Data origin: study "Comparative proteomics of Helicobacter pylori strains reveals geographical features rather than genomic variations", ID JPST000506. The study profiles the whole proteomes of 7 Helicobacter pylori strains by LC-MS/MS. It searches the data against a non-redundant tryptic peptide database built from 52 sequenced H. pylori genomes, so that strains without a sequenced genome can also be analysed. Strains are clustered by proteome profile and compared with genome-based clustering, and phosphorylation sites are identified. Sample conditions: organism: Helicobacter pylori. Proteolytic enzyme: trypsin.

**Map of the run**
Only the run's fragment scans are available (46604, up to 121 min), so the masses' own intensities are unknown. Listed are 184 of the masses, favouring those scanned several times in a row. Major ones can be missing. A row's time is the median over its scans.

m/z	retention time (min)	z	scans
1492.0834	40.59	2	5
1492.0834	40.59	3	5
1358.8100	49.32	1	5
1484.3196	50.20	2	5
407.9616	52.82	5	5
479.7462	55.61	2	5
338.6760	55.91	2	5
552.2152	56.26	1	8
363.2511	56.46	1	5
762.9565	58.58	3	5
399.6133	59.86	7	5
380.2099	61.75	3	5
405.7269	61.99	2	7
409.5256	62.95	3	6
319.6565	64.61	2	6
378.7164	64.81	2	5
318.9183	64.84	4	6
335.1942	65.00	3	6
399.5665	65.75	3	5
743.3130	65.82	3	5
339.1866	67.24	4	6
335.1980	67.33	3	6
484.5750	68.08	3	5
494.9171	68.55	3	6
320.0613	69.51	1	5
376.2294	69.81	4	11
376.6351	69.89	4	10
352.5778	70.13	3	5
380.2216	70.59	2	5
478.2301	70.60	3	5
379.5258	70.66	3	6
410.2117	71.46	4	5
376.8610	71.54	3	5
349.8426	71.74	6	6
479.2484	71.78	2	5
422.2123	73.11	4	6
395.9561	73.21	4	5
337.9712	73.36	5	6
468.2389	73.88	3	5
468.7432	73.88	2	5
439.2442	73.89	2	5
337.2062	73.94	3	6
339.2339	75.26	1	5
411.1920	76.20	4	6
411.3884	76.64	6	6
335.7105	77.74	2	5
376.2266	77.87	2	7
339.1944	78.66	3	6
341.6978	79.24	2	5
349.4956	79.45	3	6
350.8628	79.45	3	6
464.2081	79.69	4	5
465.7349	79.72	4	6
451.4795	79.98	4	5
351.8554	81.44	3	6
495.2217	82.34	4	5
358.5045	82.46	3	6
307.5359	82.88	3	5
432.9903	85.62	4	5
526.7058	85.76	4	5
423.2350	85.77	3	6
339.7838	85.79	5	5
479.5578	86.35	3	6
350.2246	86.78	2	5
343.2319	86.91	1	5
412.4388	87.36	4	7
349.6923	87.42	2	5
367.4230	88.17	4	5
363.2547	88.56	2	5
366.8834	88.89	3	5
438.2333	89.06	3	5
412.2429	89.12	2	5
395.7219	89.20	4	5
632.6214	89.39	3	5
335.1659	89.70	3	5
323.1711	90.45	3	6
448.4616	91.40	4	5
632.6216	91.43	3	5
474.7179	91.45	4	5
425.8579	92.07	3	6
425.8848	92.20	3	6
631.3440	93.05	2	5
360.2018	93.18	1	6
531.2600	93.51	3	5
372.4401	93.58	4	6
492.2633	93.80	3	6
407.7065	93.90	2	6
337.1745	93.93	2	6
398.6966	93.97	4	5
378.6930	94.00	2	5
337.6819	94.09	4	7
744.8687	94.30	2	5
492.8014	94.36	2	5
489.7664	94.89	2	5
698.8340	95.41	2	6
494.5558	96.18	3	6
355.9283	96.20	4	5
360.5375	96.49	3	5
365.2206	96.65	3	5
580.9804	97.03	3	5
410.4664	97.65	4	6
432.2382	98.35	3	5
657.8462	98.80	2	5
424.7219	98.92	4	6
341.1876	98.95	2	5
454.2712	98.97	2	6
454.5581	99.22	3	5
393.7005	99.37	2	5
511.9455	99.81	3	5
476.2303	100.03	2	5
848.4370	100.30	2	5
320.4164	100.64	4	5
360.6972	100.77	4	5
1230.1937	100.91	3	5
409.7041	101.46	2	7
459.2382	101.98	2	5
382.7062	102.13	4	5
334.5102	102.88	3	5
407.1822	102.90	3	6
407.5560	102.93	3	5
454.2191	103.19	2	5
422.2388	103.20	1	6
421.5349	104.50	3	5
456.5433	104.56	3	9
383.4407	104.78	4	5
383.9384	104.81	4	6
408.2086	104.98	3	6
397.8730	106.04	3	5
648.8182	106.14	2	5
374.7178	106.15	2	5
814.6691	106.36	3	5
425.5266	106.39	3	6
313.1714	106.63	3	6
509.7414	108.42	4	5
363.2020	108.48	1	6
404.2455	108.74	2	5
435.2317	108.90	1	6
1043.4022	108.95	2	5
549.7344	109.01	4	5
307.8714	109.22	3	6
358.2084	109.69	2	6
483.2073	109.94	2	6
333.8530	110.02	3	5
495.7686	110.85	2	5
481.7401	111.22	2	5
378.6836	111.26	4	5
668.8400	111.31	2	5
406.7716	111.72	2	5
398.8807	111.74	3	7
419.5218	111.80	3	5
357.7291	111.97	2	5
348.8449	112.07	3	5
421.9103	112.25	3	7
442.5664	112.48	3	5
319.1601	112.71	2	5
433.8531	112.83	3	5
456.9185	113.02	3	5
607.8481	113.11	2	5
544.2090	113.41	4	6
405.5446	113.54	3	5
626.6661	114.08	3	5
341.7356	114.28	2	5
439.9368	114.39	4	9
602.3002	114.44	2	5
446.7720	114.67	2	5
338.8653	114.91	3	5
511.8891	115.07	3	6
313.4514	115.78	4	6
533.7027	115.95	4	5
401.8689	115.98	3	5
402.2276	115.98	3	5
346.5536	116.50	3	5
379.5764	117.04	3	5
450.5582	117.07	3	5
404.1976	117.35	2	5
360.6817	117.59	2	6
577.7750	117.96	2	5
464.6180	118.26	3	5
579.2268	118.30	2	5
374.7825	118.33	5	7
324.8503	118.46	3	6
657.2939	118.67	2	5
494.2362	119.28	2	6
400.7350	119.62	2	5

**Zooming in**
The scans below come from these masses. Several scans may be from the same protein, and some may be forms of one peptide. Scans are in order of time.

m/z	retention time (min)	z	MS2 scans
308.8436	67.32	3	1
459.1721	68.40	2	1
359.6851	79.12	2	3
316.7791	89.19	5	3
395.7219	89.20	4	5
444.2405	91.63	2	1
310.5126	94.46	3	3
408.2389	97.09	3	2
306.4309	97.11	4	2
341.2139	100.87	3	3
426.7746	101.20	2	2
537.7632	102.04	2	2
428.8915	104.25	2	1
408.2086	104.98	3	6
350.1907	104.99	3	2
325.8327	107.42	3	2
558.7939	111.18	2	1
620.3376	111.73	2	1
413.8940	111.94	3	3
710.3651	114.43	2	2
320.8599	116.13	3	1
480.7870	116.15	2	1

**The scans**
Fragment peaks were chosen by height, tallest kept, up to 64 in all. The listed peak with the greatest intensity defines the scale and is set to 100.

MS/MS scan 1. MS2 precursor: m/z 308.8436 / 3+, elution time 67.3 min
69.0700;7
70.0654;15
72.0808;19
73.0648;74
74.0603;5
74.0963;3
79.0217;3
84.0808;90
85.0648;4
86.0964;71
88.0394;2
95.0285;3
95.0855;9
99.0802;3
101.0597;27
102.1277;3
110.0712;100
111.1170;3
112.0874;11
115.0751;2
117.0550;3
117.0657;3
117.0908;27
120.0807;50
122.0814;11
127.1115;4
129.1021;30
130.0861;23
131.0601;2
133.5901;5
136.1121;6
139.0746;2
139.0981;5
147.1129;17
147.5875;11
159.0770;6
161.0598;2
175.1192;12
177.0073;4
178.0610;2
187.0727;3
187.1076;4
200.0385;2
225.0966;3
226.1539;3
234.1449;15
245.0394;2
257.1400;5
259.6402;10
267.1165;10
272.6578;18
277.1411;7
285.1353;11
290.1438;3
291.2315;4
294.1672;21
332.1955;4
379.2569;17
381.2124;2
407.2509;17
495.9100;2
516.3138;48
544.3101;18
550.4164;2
Ion assignments: 147.1129 is y1 +K | 74.0603 is y1(2+) | 234.1449 is y2 +S | 381.2124 is y3 +F | 259.6402 is y4(2+) +H | 294.1672 is b2 +RH | 147.5875 is b2(2+) | 407.2509 is b3 +L | 544.3101 is b4 +H | 272.6578 is b4(2+) | 129.1021 is y1-H2O | 130.0861 is y1-NH3 | 277.1411 is b2-NH3 | 139.0746 is b2-NH3(2+) | 379.2569 is a3 | 516.3138 is a4 | 257.1400 is internal HF-CO | 285.1353 is internal HF | 84.0808 is immonium K-NH3 | 86.0964 is immonium L/I | 110.0712 is immonium H | 112.0874 is immonium R-NH3 | 120.0807 is immonium F
Peptide candidates:
  RHLHFSK - 0.95
Protein: Dipeptide transport system ATP-binding protein (dppF, A0A238GU56)

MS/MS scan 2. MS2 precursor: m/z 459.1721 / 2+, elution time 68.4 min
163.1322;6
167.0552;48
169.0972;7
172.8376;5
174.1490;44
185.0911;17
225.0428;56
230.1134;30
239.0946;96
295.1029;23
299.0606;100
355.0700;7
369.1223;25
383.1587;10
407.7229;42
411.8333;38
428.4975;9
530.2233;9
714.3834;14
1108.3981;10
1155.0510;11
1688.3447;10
Ion assignments: no ion series assigned
Peptide candidates: no confident match

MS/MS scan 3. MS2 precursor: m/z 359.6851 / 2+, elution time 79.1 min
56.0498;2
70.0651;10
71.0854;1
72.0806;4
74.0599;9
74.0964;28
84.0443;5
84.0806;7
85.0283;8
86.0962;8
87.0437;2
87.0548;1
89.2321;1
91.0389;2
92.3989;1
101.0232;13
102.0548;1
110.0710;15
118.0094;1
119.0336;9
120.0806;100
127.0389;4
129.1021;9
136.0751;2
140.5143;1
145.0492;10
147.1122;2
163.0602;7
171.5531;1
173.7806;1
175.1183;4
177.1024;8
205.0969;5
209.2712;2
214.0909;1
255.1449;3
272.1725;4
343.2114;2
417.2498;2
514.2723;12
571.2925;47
Ion assignments: 175.1183 is y1 +R | 272.1725 is y2 +P | 343.2114 is y3 +A | 514.2723 is y5 +GN | 571.2925 is y6 +G | 205.0969 is b2 +FG | 255.1449 is y2-NH3 | 177.1024 is a2 | 70.0651 is immonium P | 87.0548 is immonium N | 120.0806 is immonium F
Peptide candidates:
  FGGNAPR - 0.95
Protein: YbhB/YbcL family Raf kinase inhibitor-like protein (HGK51_01135, A0ABD7CAT9)

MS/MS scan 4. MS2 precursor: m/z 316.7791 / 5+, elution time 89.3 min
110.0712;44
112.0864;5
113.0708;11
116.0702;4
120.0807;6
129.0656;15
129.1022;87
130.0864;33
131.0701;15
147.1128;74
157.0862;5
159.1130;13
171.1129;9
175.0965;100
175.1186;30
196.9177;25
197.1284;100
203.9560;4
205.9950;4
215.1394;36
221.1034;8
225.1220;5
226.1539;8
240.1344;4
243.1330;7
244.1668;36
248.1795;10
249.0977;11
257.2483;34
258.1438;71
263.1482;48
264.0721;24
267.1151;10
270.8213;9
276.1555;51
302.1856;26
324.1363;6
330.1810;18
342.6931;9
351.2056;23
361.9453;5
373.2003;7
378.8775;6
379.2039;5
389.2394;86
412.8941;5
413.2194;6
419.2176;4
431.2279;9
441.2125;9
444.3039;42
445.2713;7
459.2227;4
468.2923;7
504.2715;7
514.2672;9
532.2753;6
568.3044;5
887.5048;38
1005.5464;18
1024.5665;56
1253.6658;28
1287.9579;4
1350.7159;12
Ion assignments: 175.1186 is y1 +R | 444.3039 is y3 +LR | 351.2056 is y5(2+) +QE | 887.5048 is y7 +SV | 1024.5665 is y8 +H | 1253.6658 is y10 +TQ | 1350.7159 is y11 +P | 504.2715 is b9(2+) | 342.6931 is y5-NH3(2+) | 568.3044 is y9-NH3(2+) | 431.2279 is b8-H2O(2+) | 110.0712 is immonium H | 112.0864 is immonium R-NH3
Peptide candidates:
  TKPTQHSVQELRR - 0.99
Protein: CTP synthase (pyrG, Q9ZM99)

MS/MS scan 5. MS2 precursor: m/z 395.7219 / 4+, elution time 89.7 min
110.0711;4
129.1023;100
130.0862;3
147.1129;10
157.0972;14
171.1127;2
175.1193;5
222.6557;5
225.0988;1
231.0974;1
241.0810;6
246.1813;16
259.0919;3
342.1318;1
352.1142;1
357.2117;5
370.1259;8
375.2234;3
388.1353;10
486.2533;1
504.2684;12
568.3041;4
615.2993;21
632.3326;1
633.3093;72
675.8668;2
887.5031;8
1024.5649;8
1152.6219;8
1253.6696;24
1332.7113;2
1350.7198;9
The same neutral mass as scan 4, at another charge and at about the same time. Shared peaks include scan 4's b9(2+), y1, y7, y8, y10 and y11.
Ion assignments: 175.1193 is y1 +R | 222.6557 is y3(2+) +LR | 887.5031 is y7 | 1024.5649 is y8 +H | 1152.6219 is y9 +Q | 1253.6696 is y10 +T | 1350.7198 is y11 +P | 675.8668 is y11(2+) | 504.2684 is b9(2+) | 568.3041 is y9-NH3(2+) | 1332.7113 is y11-H2O | 110.0711 is immonium H
Peptide candidates:
  TKPTQHSVQELRR - 0.99
Protein: CTP synthase (pyrG, Q9ZM99)

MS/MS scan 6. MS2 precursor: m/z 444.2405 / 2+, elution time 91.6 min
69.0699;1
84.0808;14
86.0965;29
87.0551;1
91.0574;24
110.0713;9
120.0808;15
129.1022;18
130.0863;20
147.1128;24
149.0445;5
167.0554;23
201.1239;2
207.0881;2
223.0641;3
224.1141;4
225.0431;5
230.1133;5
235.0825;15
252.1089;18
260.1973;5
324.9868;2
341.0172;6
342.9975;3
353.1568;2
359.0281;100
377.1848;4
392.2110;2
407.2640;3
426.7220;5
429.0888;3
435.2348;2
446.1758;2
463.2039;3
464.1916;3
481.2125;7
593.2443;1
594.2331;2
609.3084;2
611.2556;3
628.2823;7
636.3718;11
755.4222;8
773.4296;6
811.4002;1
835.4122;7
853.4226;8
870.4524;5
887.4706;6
Ion assignments: 147.1128 is y1 +K | 260.1973 is y2 +I | 407.2640 is y3 +F | 636.3718 is y5 +TQ | 773.4296 is y6 +H | 252.1089 is b2 +NH | 353.1568 is b3 +T | 481.2125 is b4 +Q | 628.2823 is b5 +F | 129.1022 is y1-H2O | 130.0863 is y1-NH3 | 755.4222 is y6-H2O | 235.0825 is b2-NH3 | 463.2039 is b4-H2O | 464.1916 is b4-NH3 | 611.2556 is b5-NH3 | 87.0551 is a1 | 224.1141 is a2 | 435.2348 is prec-H2O(2+) | 887.4706 is prec | 230.1133 is internal TQ | 377.1848 is internal TQF | 84.0808 is immonium K-NH3 | 86.0965 is immonium L/I | 110.0713 is immonium H | 120.0808 is immonium F
Peptide candidates:
  NHTQFIK - 0.99
Protein: NADH-quinone oxidoreductase subunit J (HGK51_06070, A0ABD7CDG2)

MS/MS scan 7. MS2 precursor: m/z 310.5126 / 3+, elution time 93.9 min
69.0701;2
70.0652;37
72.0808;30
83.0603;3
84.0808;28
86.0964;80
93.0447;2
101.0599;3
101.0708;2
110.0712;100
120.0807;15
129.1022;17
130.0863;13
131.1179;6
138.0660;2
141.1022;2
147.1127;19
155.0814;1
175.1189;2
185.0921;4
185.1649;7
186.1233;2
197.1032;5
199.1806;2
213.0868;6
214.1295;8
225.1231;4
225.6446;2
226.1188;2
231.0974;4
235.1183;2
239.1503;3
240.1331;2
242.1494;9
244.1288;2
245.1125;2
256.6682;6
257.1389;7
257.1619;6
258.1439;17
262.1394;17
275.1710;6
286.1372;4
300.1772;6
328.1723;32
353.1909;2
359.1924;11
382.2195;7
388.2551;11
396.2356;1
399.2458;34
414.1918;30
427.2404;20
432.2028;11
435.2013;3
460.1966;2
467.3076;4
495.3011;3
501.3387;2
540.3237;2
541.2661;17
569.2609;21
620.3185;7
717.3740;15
Ion assignments: 175.1189 is y1 +R | 435.2013 is y3 +ME | 620.3185 is y5 +GK | 717.3740 is y6 +P | 359.1924 is y6(2+) | 185.1649 is a2 | 70.0652 is immonium P | 72.0808 is immonium V | 84.0808 is immonium K-NH3 | 86.0964 is immonium L/I
Peptide candidates:
  IVPGKMER - 0.30
  DALEIIQK - 0.20
The evidence is split between these peptides.
Protein: Elongation factor Ts (tsf, A0AAE7P6B7), if the peptide is right

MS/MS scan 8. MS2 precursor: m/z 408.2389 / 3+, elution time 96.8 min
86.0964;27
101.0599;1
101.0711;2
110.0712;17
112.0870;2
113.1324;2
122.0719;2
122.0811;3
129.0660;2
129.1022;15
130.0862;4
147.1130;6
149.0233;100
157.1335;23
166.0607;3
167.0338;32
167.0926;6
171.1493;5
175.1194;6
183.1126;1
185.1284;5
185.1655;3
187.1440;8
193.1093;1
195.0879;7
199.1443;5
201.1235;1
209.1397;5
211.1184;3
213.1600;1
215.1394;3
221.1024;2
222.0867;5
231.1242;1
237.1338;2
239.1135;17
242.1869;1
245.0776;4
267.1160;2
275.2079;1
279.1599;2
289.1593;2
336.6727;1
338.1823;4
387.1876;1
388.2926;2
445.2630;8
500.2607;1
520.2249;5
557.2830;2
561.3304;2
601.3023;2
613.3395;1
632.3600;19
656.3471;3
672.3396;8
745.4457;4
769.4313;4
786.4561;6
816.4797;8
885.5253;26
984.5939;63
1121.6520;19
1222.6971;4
Ion assignments: 175.1194 is y1 +R | 445.2630 is y3 +NR | 786.4561 is y6 +LVE | 885.5253 is y7 +V | 984.5939 is y8 +V | 1121.6520 is y9 +H | 561.3304 is y9(2+) | 239.1135 is b2 +TH | 338.1823 is b3 +V | 557.2830 is y4-NH3 | 656.3471 is y5-NH3 | 769.4313 is y6-NH3 | 221.1024 is b2-H2O | 211.1184 is a2 | 1222.6971 is prec | 86.0964 is immonium L/I | 110.0712 is immonium H | 112.0870 is immonium R-NH3
Peptide candidates:
  THVVLVENRR - 0.99
Protein: tRNA-2-methylthio-N(6)-dimethylallyladenosine synthase (miaB, P56131)

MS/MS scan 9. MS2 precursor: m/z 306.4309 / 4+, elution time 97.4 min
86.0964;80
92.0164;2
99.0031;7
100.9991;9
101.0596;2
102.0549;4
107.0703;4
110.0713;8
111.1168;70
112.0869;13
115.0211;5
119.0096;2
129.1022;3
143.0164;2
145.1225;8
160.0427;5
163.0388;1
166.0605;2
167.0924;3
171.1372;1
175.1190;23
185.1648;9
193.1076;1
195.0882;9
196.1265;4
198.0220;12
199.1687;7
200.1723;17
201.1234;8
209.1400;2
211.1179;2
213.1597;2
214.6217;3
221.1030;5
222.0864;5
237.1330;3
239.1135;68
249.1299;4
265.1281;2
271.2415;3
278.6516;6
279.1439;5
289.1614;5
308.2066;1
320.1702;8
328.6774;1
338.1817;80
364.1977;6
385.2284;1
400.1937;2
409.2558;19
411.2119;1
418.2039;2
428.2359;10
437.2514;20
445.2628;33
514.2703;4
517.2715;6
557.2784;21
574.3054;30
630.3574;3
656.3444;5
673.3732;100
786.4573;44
Same neutral mass as scan 8, in a different charge state. The peaks in common include scan 8's b2, b3, y1, y3 and y6.
Ion assignments: 175.1190 is y1 +R | 445.2628 is y3 +NR | 574.3054 is y4 +E | 673.3732 is y5 +V | 786.4573 is y6 +L | 239.1135 is b2 +TH | 338.1817 is b3 +V | 437.2514 is b4 +V | 428.2359 is y3-NH3 | 214.6217 is y3-NH3(2+) | 557.2784 is y4-NH3 | 278.6516 is y4-H2O(2+) | 279.1439 is y4-NH3(2+) | 656.3444 is y5-NH3 | 328.6774 is y5-NH3(2+) | 221.1030 is b2-H2O | 320.1702 is b3-H2O | 211.1179 is a2 | 409.2558 is a4 | 185.1648 is internal VL-CO | 209.1400 is internal HV-CO | 213.1597 is internal VL | 237.1330 is internal HV | 400.1937 is internal ENR | 86.0964 is immonium L/I | 102.0549 is immonium E | 110.0713 is immonium H | 112.0869 is immonium R-NH3
Peptide candidates:
  THVVLVENRR - 0.99
Protein: tRNA-2-methylthio-N(6)-dimethylallyladenosine synthase (miaB, P56131)

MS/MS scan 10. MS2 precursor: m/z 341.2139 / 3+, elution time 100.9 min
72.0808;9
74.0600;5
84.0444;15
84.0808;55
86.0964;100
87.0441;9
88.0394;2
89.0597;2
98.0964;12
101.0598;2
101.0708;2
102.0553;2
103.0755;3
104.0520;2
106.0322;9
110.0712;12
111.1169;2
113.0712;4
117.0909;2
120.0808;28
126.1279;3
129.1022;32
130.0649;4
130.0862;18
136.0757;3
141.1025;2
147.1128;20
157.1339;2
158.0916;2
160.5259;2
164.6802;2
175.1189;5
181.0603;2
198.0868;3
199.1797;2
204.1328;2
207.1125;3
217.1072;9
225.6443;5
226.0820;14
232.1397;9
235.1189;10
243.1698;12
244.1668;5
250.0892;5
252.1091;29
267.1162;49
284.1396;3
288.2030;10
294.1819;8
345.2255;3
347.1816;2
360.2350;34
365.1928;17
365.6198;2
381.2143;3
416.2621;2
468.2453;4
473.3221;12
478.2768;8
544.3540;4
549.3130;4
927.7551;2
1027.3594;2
Ion assignments: 147.1128 is y1 +K | 74.0600 is y1(2+) | 360.2350 is y3 +GR | 473.3221 is y4 +I | 544.3540 is y5 +A | 252.1091 is b2 +NH | 365.1928 is b3 +I | 478.2768 is b4 +I | 549.3130 is b5 +A | 129.1022 is y1-H2O | 130.0862 is y1-NH3 | 347.1816 is b3-H2O | 84.0808 is immonium K-NH3 | 86.0964 is immonium L/I | 110.0712 is immonium H
Peptide candidates:
  NHIIAIGRK - 0.99
Protein: a variant or close relative of YbhB/YbcL family Raf kinase inhibitor-like protein (HGK51_01135, A0ABD7CAT9)

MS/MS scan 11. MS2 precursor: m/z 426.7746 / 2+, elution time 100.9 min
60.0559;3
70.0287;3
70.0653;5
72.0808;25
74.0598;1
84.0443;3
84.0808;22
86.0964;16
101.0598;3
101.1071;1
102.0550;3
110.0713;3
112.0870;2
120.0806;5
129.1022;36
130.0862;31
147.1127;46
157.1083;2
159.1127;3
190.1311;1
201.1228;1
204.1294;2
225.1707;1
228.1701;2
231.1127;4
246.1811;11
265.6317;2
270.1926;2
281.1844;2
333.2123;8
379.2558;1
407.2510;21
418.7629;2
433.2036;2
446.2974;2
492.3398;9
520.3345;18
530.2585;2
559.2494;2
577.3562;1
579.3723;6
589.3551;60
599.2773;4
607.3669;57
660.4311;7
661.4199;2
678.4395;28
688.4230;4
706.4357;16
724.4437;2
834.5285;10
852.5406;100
Ion assignments: 147.1127 is y1 +K | 246.1811 is y2 +V | 333.2123 is y3 +S | 446.2974 is y4 +L | 270.1926 is b2 +RL | 407.2510 is b3 +H | 520.3345 is b4 +L | 607.3669 is b5 +S | 706.4357 is b6 +V | 129.1022 is y1-H2O | 130.0862 is y1-NH3 | 228.1701 is y2-H2O | 589.3551 is b5-H2O | 688.4230 is b6-H2O | 379.2558 is a3 | 492.3398 is a4 | 579.3723 is a5 | 678.4395 is a6 | 852.5406 is prec | 201.1228 is internal LS | 72.0808 is immonium V | 84.0808 is immonium K-NH3 | 86.0964 is immonium L/I | 101.1071 is immonium K | 110.0713 is immonium H | 112.0870 is immonium R-NH3
Peptide candidates:
  RLHLSVK - 0.99
Protein: Nucleoside diphosphate kinase (ndk, P56075)

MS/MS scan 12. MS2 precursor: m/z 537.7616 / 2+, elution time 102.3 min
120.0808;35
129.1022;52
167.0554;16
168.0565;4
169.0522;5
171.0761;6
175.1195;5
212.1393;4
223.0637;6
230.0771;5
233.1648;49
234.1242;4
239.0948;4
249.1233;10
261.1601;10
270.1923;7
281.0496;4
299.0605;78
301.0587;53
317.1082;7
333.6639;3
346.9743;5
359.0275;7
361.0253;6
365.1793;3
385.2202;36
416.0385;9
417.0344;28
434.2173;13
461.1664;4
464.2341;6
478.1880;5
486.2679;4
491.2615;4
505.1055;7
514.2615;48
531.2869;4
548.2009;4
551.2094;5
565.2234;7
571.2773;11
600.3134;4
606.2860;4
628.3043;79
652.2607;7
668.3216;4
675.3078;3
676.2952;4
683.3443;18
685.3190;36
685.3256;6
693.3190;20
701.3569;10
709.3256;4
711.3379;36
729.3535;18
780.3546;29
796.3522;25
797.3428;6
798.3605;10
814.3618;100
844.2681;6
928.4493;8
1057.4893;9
Ion assignments: 175.1195 is y1 +R | 434.2173 is y3 +C(cam)V | 571.2773 is y4 +H | 685.3190 is y5 +N | 814.3618 is y6 +E | 464.2341 is y7(2+) +I | 261.1601 is b2 +FI | 796.3522 is y6-H2O | 797.3428 is y6-NH3 | 233.1648 is a2 | 120.0808 is immonium F
Peptide candidates:
  FIENHC(cam)VR - 0.99
Protein: 6-carboxy-5,6,7,8-tetrahydropterin synthase (queD, Q9ZKR8)

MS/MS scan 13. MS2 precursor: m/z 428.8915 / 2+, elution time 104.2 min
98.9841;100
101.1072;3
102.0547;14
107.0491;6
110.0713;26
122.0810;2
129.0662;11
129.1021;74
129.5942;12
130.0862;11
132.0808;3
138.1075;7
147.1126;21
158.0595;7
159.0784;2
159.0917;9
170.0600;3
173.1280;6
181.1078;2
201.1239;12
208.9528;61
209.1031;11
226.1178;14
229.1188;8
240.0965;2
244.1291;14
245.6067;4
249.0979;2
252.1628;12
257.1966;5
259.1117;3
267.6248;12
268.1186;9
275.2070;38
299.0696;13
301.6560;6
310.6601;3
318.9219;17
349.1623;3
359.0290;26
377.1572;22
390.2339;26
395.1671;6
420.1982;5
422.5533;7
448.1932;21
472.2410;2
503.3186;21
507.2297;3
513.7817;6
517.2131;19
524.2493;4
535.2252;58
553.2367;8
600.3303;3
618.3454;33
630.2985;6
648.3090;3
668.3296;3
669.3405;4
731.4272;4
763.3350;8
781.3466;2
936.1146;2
Ion assignments: no ion series assigned
Peptide candidates: unassigned

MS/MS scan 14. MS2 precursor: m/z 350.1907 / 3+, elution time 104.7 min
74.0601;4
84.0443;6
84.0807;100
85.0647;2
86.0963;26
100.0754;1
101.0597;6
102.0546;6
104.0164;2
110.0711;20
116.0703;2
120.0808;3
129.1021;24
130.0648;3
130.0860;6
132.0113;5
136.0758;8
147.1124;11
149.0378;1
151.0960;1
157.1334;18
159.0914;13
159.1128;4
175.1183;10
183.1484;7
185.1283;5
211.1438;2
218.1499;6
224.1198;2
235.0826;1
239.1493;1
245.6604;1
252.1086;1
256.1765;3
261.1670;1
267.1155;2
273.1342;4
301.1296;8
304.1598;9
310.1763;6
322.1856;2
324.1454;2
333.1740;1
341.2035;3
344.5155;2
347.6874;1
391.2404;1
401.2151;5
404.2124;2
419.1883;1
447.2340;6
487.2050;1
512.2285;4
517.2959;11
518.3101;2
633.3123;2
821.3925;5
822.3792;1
Ion assignments: 147.1124 is y1 +K | 74.0601 is y1(2+) | 310.1763 is y2 +Y | 447.2340 is y3 +H | 224.1198 is y3(2+) | 633.3123 is y4 +W | 821.3925 is y6 +ST | 129.1021 is y1-H2O | 130.0860 is y1-NH3 | 211.1438 is b2-NH3 | 344.5155 is prec-NH3(3+) | 487.2050 is internal WHY | 84.0807 is immonium K-NH3 | 110.0711 is immonium H | 136.0758 is immonium Y | 159.0914 is immonium W
Peptide candidates:
  KVSTWHYK - 0.98
Protein: Restriction endonuclease subunit R (F7209_07315, A0ABD6HJR4)

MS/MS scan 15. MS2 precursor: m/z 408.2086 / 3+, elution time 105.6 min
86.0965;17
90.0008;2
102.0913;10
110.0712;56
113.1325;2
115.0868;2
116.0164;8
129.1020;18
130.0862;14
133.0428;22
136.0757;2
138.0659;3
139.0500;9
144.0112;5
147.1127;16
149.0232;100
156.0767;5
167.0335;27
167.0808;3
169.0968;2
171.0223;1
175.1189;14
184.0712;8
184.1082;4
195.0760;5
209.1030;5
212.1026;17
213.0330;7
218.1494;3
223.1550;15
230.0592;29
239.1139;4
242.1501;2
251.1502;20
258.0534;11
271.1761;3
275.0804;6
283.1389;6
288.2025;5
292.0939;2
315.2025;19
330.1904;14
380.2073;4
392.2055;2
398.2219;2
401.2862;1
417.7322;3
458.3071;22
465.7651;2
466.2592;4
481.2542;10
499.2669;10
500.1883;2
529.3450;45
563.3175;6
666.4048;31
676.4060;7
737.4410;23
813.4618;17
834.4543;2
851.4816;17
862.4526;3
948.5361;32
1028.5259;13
Ion assignments: 175.1189 is y1 +R | 288.2025 is y2 +I | 401.2862 is y3 +I | 458.3071 is y4 +G | 529.3450 is y5 +A | 666.4048 is y6 +H | 737.4410 is y7 +A | 851.4816 is y8 +N | 948.5361 is y9 +P | 275.0804 is b2 +C(cam)N | 271.1761 is y2-NH3 | 834.4543 is y8-NH3 | 417.7322 is y8-NH3(2+) | 466.2592 is y9-NH3(2+) | 258.0534 is b2-NH3 | 133.0428 is a1 | 184.1082 is internal NP-CO | 209.1030 is internal AH | 212.1026 is internal NP | 242.1501 is internal AGI | 283.1389 is internal PNA | 86.0965 is immonium L/I | 110.0712 is immonium H
Peptide candidates:
  C(cam)NPNAHAGIIR - 0.99
Protein: Ribonucleoside-diphosphate reductase subunit alpha (nrdA, P55982)
Likely interfering peptide: HLFTPAK (2+, m/z 407.23): 147.1127 is y1 | 218.1494 is y2 | 251.1502 is b2 | 315.2025 is y3 | 499.2669 is b4 | 563.3175 is y5 | 676.4060 is y6

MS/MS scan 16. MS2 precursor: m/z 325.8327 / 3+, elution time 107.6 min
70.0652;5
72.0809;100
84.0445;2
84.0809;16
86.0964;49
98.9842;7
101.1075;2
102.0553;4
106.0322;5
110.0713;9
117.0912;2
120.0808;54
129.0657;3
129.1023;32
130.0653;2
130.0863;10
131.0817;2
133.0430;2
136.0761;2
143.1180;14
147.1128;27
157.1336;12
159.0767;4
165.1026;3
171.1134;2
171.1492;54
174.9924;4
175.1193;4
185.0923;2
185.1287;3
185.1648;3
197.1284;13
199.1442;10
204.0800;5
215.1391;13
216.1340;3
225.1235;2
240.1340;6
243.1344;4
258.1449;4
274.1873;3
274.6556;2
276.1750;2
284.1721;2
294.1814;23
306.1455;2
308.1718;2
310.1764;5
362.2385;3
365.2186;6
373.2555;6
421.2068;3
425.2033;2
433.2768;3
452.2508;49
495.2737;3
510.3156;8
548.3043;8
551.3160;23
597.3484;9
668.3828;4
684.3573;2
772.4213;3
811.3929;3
Ion assignments: 175.1193 is y1 +R | 274.1873 is y2 +V | 373.2555 is y3 +V | 510.3156 is y4 +H | 597.3484 is y5 +S | 668.3828 is y6 +A | 811.3929 is y7-NH3 | 72.0809 is immonium V | 110.0713 is immonium H | 120.0808 is immonium F | 133.0430 is immonium C(cam)
Peptide candidates:
  FC(cam)ASHVVR - 0.99
Protein: 6-carboxy-5,6,7,8-tetrahydropterin synthase (queD, Q9ZKR8)

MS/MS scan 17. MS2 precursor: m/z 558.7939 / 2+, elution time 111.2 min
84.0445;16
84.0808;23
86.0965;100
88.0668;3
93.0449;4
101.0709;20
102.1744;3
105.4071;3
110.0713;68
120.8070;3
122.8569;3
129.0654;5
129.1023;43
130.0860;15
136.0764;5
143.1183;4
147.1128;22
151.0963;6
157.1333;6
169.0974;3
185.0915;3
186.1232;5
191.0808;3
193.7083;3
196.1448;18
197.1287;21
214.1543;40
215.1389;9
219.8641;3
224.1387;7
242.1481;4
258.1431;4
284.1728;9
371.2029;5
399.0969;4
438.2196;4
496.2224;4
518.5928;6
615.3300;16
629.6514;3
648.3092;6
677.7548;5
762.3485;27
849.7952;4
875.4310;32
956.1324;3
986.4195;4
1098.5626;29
Ion assignments: 147.1128 is y1 +K | 284.1728 is y2 +H | 371.2029 is y3 +S | 648.3092 is y5 +NY | 762.3485 is y6 +N | 875.4310 is y7 +L | 438.2196 is y7(2+) | 242.1481 is b2 +QI | 129.1023 is y1-H2O | 130.0860 is y1-NH3 | 224.1387 is b2-H2O | 101.0709 is a1 | 214.1543 is a2 | 84.0445 is immonium Q-NH3 | 84.0808 is immonium K-NH3 | 86.0965 is immonium L/I | 110.0713 is immonium H | 136.0764 is immonium Y
Peptide candidates:
  QILNNYSHK - 0.99
Protein: Outer-membrane protein of the hefABC efflux system (hefA, A0A238GUZ6)

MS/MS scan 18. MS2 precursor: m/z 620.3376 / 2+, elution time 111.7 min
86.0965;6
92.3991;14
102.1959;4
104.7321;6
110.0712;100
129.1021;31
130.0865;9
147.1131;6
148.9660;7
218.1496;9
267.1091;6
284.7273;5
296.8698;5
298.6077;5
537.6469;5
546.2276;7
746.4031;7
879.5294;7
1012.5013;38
Ion assignments: 147.1131 is y1 +K | 218.1496 is y2 +A | 746.4031 is y6 | 1012.5013 is y8 +HE | 129.1021 is y1-H2O | 130.0865 is y1-NH3 | 267.1091 is internal HE | 86.0965 is immonium L/I | 110.0712 is immonium H
Peptide candidates:
  KVHELFMHAK - 0.90
Protein: ATP-dependent metallopeptidase FtsH/Yme1/Tma family protein (F7218_00915, A0A7K1NZ14)

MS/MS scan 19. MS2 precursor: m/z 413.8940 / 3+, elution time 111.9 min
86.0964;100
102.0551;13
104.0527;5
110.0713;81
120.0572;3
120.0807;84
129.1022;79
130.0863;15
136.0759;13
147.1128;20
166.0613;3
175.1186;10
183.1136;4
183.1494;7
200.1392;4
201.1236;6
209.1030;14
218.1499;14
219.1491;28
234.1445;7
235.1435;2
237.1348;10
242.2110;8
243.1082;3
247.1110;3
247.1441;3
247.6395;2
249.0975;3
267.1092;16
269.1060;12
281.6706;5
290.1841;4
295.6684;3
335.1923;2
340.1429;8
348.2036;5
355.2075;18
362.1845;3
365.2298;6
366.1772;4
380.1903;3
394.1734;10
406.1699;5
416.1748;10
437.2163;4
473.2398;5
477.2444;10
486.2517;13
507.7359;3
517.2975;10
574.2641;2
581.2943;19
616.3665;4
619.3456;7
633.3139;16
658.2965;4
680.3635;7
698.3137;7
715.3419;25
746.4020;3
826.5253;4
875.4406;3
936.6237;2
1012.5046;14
Same neutral mass as scan 18, at another charge and at about the same time. The peaks in common include scan 18's y1, y2, y6 and y8.
Ion assignments: 147.1128 is y1 +K | 218.1499 is y2 +A | 355.2075 is y3 +H | 486.2517 is y4 +M | 633.3139 is y5 +F | 746.4020 is y6 +L | 875.4406 is y7 +E | 1012.5046 is y8 +H | 365.2298 is b3 +KVH | 247.6395 is b4(2+) +E | 129.1022 is y1-H2O | 130.0863 is y1-NH3 | 200.1392 is y2-H2O | 201.1236 is y2-NH3 | 348.2036 is b3-NH3 | 477.2444 is b4-NH3 | 295.6684 is b5-NH3(2+) | 209.1030 is internal HA | 237.1348 is internal VH | 249.0975 is internal HE-H2O | 267.1092 is internal HE | 269.1060 is internal MH | 340.1429 is internal MHA | 362.1845 is internal HEL-H2O | 366.1772 is internal VHE | 380.1903 is internal HEL | 416.1748 is internal FMH | 86.0964 is immonium L/I | 102.0551 is immonium E | 104.0527 is immonium M | 110.0713 is immonium H | 120.0807 is immonium F
Peptide candidates:
  KVHELFMHAK - 0.99
Protein: ATP-dependent metallopeptidase FtsH/Yme1/Tma family protein (F7218_00915, A0A7K1NZ14)

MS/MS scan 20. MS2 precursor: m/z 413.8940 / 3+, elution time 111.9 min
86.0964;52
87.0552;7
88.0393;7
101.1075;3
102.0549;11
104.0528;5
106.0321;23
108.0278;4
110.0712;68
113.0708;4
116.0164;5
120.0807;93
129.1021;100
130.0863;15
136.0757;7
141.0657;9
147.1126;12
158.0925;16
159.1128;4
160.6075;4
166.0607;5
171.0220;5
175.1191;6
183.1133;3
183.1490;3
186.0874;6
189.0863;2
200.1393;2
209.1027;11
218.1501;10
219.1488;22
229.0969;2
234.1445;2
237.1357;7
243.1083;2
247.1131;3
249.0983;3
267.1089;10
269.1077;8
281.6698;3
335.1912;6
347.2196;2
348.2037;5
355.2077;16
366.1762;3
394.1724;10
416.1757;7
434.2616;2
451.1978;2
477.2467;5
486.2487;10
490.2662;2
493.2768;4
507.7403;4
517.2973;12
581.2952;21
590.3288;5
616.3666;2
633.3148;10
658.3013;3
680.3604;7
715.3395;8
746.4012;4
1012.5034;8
Same precursor as scan 19 and at about the same time. Recurring here: that scan's y1, y2, y3, y4, y5, y6 and y8.
Ion assignments: 147.1126 is y1 +K | 218.1501 is y2 +A | 355.2077 is y3 +H | 486.2487 is y4 +M | 633.3148 is y5 +F | 746.4012 is y6 +L | 1012.5034 is y8 +HE | 129.1021 is y1-H2O | 130.0863 is y1-NH3 | 200.1393 is y2-H2O | 347.2196 is b3-H2O | 348.2037 is b3-NH3 | 477.2467 is b4-NH3 | 590.3288 is b5-NH3 | 101.1075 is a1 | 209.1027 is internal HA | 237.1357 is internal VH | 249.0983 is internal HE-H2O | 267.1089 is internal HE | 269.1077 is internal MH | 366.1762 is internal VHE | 416.1757 is internal FMH | 86.0964 is immonium L/I | 102.0549 is immonium E | 104.0528 is immonium M | 110.0712 is immonium H | 120.0807 is immonium F
Peptide candidates:
  KVHELFMHAK - 0.99
Protein: ATP-dependent metallopeptidase FtsH/Yme1/Tma family protein (F7218_00915, A0A7K1NZ14)

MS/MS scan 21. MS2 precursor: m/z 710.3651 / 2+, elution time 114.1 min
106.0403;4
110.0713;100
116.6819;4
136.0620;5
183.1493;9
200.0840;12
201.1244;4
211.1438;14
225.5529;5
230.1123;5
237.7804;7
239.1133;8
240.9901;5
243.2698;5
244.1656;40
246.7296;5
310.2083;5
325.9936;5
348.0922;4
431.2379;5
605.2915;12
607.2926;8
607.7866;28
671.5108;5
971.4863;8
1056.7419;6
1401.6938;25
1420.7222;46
Ion assignments: 244.1656 is y2 +PK | 971.4863 is y8 | 605.2915 is y10(2+) +TH | 211.1438 is b2 +PL | 431.2379 is b4-H2O | 183.1493 is a2 | 239.1133 is internal TH | 110.0713 is immonium H
Peptide candidates:
  PLTHLNEENQPK - 0.90
Protein: Cyclic pyranopterin monophosphate synthase (moaC, Q48260)

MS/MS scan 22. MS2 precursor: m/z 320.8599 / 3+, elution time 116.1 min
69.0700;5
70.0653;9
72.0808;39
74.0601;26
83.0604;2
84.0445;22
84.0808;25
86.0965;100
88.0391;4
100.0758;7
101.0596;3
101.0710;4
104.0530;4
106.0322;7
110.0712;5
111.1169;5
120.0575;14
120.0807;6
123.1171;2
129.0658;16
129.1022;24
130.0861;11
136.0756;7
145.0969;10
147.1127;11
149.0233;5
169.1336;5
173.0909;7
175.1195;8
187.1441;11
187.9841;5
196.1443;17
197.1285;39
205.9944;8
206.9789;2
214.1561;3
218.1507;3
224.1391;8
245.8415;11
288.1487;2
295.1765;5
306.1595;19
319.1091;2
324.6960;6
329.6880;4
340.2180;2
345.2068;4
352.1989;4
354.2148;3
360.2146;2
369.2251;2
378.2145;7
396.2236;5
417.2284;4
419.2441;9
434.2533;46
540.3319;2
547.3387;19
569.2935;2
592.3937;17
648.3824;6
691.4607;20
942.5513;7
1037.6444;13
Ion assignments: 147.1127 is y1 +K | 74.0601 is y1(2+) | 434.2533 is y3 +MR | 547.3387 is y4 +I | 648.3824 is y5 +T | 324.6960 is y5(2+) | 360.2146 is y6(2+) +A | 129.1022 is y1-H2O | 130.0861 is y1-NH3 | 417.2284 is y3-NH3 | 224.1391 is b2-H2O | 295.1765 is b3-H2O | 396.2236 is b4-H2O | 101.0710 is a1 | 214.1561 is a2 | 84.0445 is immonium Q-NH3 | 84.0808 is immonium K-NH3 | 86.0965 is immonium L/I | 104.0530 is immonium M
Peptide candidates:
  QIATIMRK - 0.99
Protein: Lon protease (lon, P55995)

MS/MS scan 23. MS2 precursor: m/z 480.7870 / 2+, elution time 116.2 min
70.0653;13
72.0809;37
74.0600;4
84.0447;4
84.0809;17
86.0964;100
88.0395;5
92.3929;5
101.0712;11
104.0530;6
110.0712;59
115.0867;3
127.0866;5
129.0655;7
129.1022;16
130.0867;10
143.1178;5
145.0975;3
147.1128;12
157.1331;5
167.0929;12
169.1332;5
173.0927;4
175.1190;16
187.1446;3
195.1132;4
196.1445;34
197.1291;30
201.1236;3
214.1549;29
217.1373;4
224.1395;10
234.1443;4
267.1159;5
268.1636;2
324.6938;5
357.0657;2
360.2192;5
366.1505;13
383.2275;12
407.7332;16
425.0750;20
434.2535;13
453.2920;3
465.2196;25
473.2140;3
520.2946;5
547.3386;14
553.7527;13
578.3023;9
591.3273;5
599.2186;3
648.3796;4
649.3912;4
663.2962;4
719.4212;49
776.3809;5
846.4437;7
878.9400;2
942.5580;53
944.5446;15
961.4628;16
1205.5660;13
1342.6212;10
The same neutral mass as scan 22, in a different charge state and at about the same time. Recurring here: scan 22's y1, y3, y4, y5, y5(2+) and y6(2+).
Ion assignments: 147.1128 is y1 +K | 434.2535 is y3 +MR | 547.3386 is y4 +I | 648.3796 is y5 +T | 324.6938 is y5(2+) | 719.4212 is y6 +A | 360.2192 is y6(2+) | 407.7332 is b7(2+) | 129.1022 is y1-H2O | 130.0867 is y1-NH3 | 224.1395 is b2-H2O | 101.0712 is a1 | 214.1549 is a2 | 74.0600 is immonium T | 84.0447 is immonium Q-NH3 | 84.0809 is immonium K-NH3 | 86.0964 is immonium L/I | 104.0530 is immonium M
Peptide candidates:
  QIATIMRK - 0.98
Protein: Lon protease (lon, P55995)

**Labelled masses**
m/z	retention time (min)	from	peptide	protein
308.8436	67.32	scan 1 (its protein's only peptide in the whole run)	RHLHFSK	dppF (rests on one peptide)
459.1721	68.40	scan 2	unknown	-
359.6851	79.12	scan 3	FGGNAPR	YbhB/YbcL family Raf kinase inhibitor-like protein (A0ABD7CAT9)
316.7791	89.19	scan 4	TKPTQHSVQELRR	pyrG
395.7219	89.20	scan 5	TKPTQHSVQELRR	pyrG
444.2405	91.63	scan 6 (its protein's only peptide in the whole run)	NHTQFIK	NADH-quinone oxidoreductase subunit J (A0ABD7CDG2) (rests on one peptide)
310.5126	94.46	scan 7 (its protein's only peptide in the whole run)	IVPGKMER (only a guess)	tsf, if the peptide is right (rests on one peptide)
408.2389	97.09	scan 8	THVVLVENRR	miaB
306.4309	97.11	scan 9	THVVLVENRR	miaB
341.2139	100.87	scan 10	NHIIAIGRK	a variant or close relative of YbhB/YbcL family Raf kinase inhibitor-like protein (A0ABD7CAT9)
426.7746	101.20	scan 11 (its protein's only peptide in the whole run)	RLHLSVK	ndk (rests on one peptide)
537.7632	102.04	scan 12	FIENHC(cam)VR	queD
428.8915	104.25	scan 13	unknown	-
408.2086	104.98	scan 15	C(cam)NPNAHAGIIR	nrdA
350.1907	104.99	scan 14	KVSTWHYK	Restriction endonuclease subunit R (A0ABD6HJR4)
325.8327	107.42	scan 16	FC(cam)ASHVVR	queD
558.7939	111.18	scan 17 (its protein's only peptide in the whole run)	QILNNYSHK	hefA (rests on one peptide)
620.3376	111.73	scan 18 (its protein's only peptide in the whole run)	KVHELFMHAK	ATP-dependent metallopeptidase FtsH/Yme1/Tma family protein (A0A7K1NZ14) (rests on one peptide)
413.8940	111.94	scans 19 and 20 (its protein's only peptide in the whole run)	KVHELFMHAK	ATP-dependent metallopeptidase FtsH/Yme1/Tma family protein (A0A7K1NZ14) (rests on one peptide)
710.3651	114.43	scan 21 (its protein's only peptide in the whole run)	PLTHLNEENQPK	moaC (rests on one peptide)
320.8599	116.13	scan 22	QIATIMRK	lon
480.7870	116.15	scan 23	QIATIMRK	lon

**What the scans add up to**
- Scans 3 and 10: 2 peptides of YbhB/YbcL family Raf kinase inhibitor-like protein (HGK51_01135, A0ABD7CAT9) or of its close relatives.
- Scans 12 and 16: 2 peptides of 6-carboxy-5,6,7,8-tetrahydropterin synthase (queD, Q9ZKR8). These scans cover residues 9-16 and 83-90 of its 200 residues.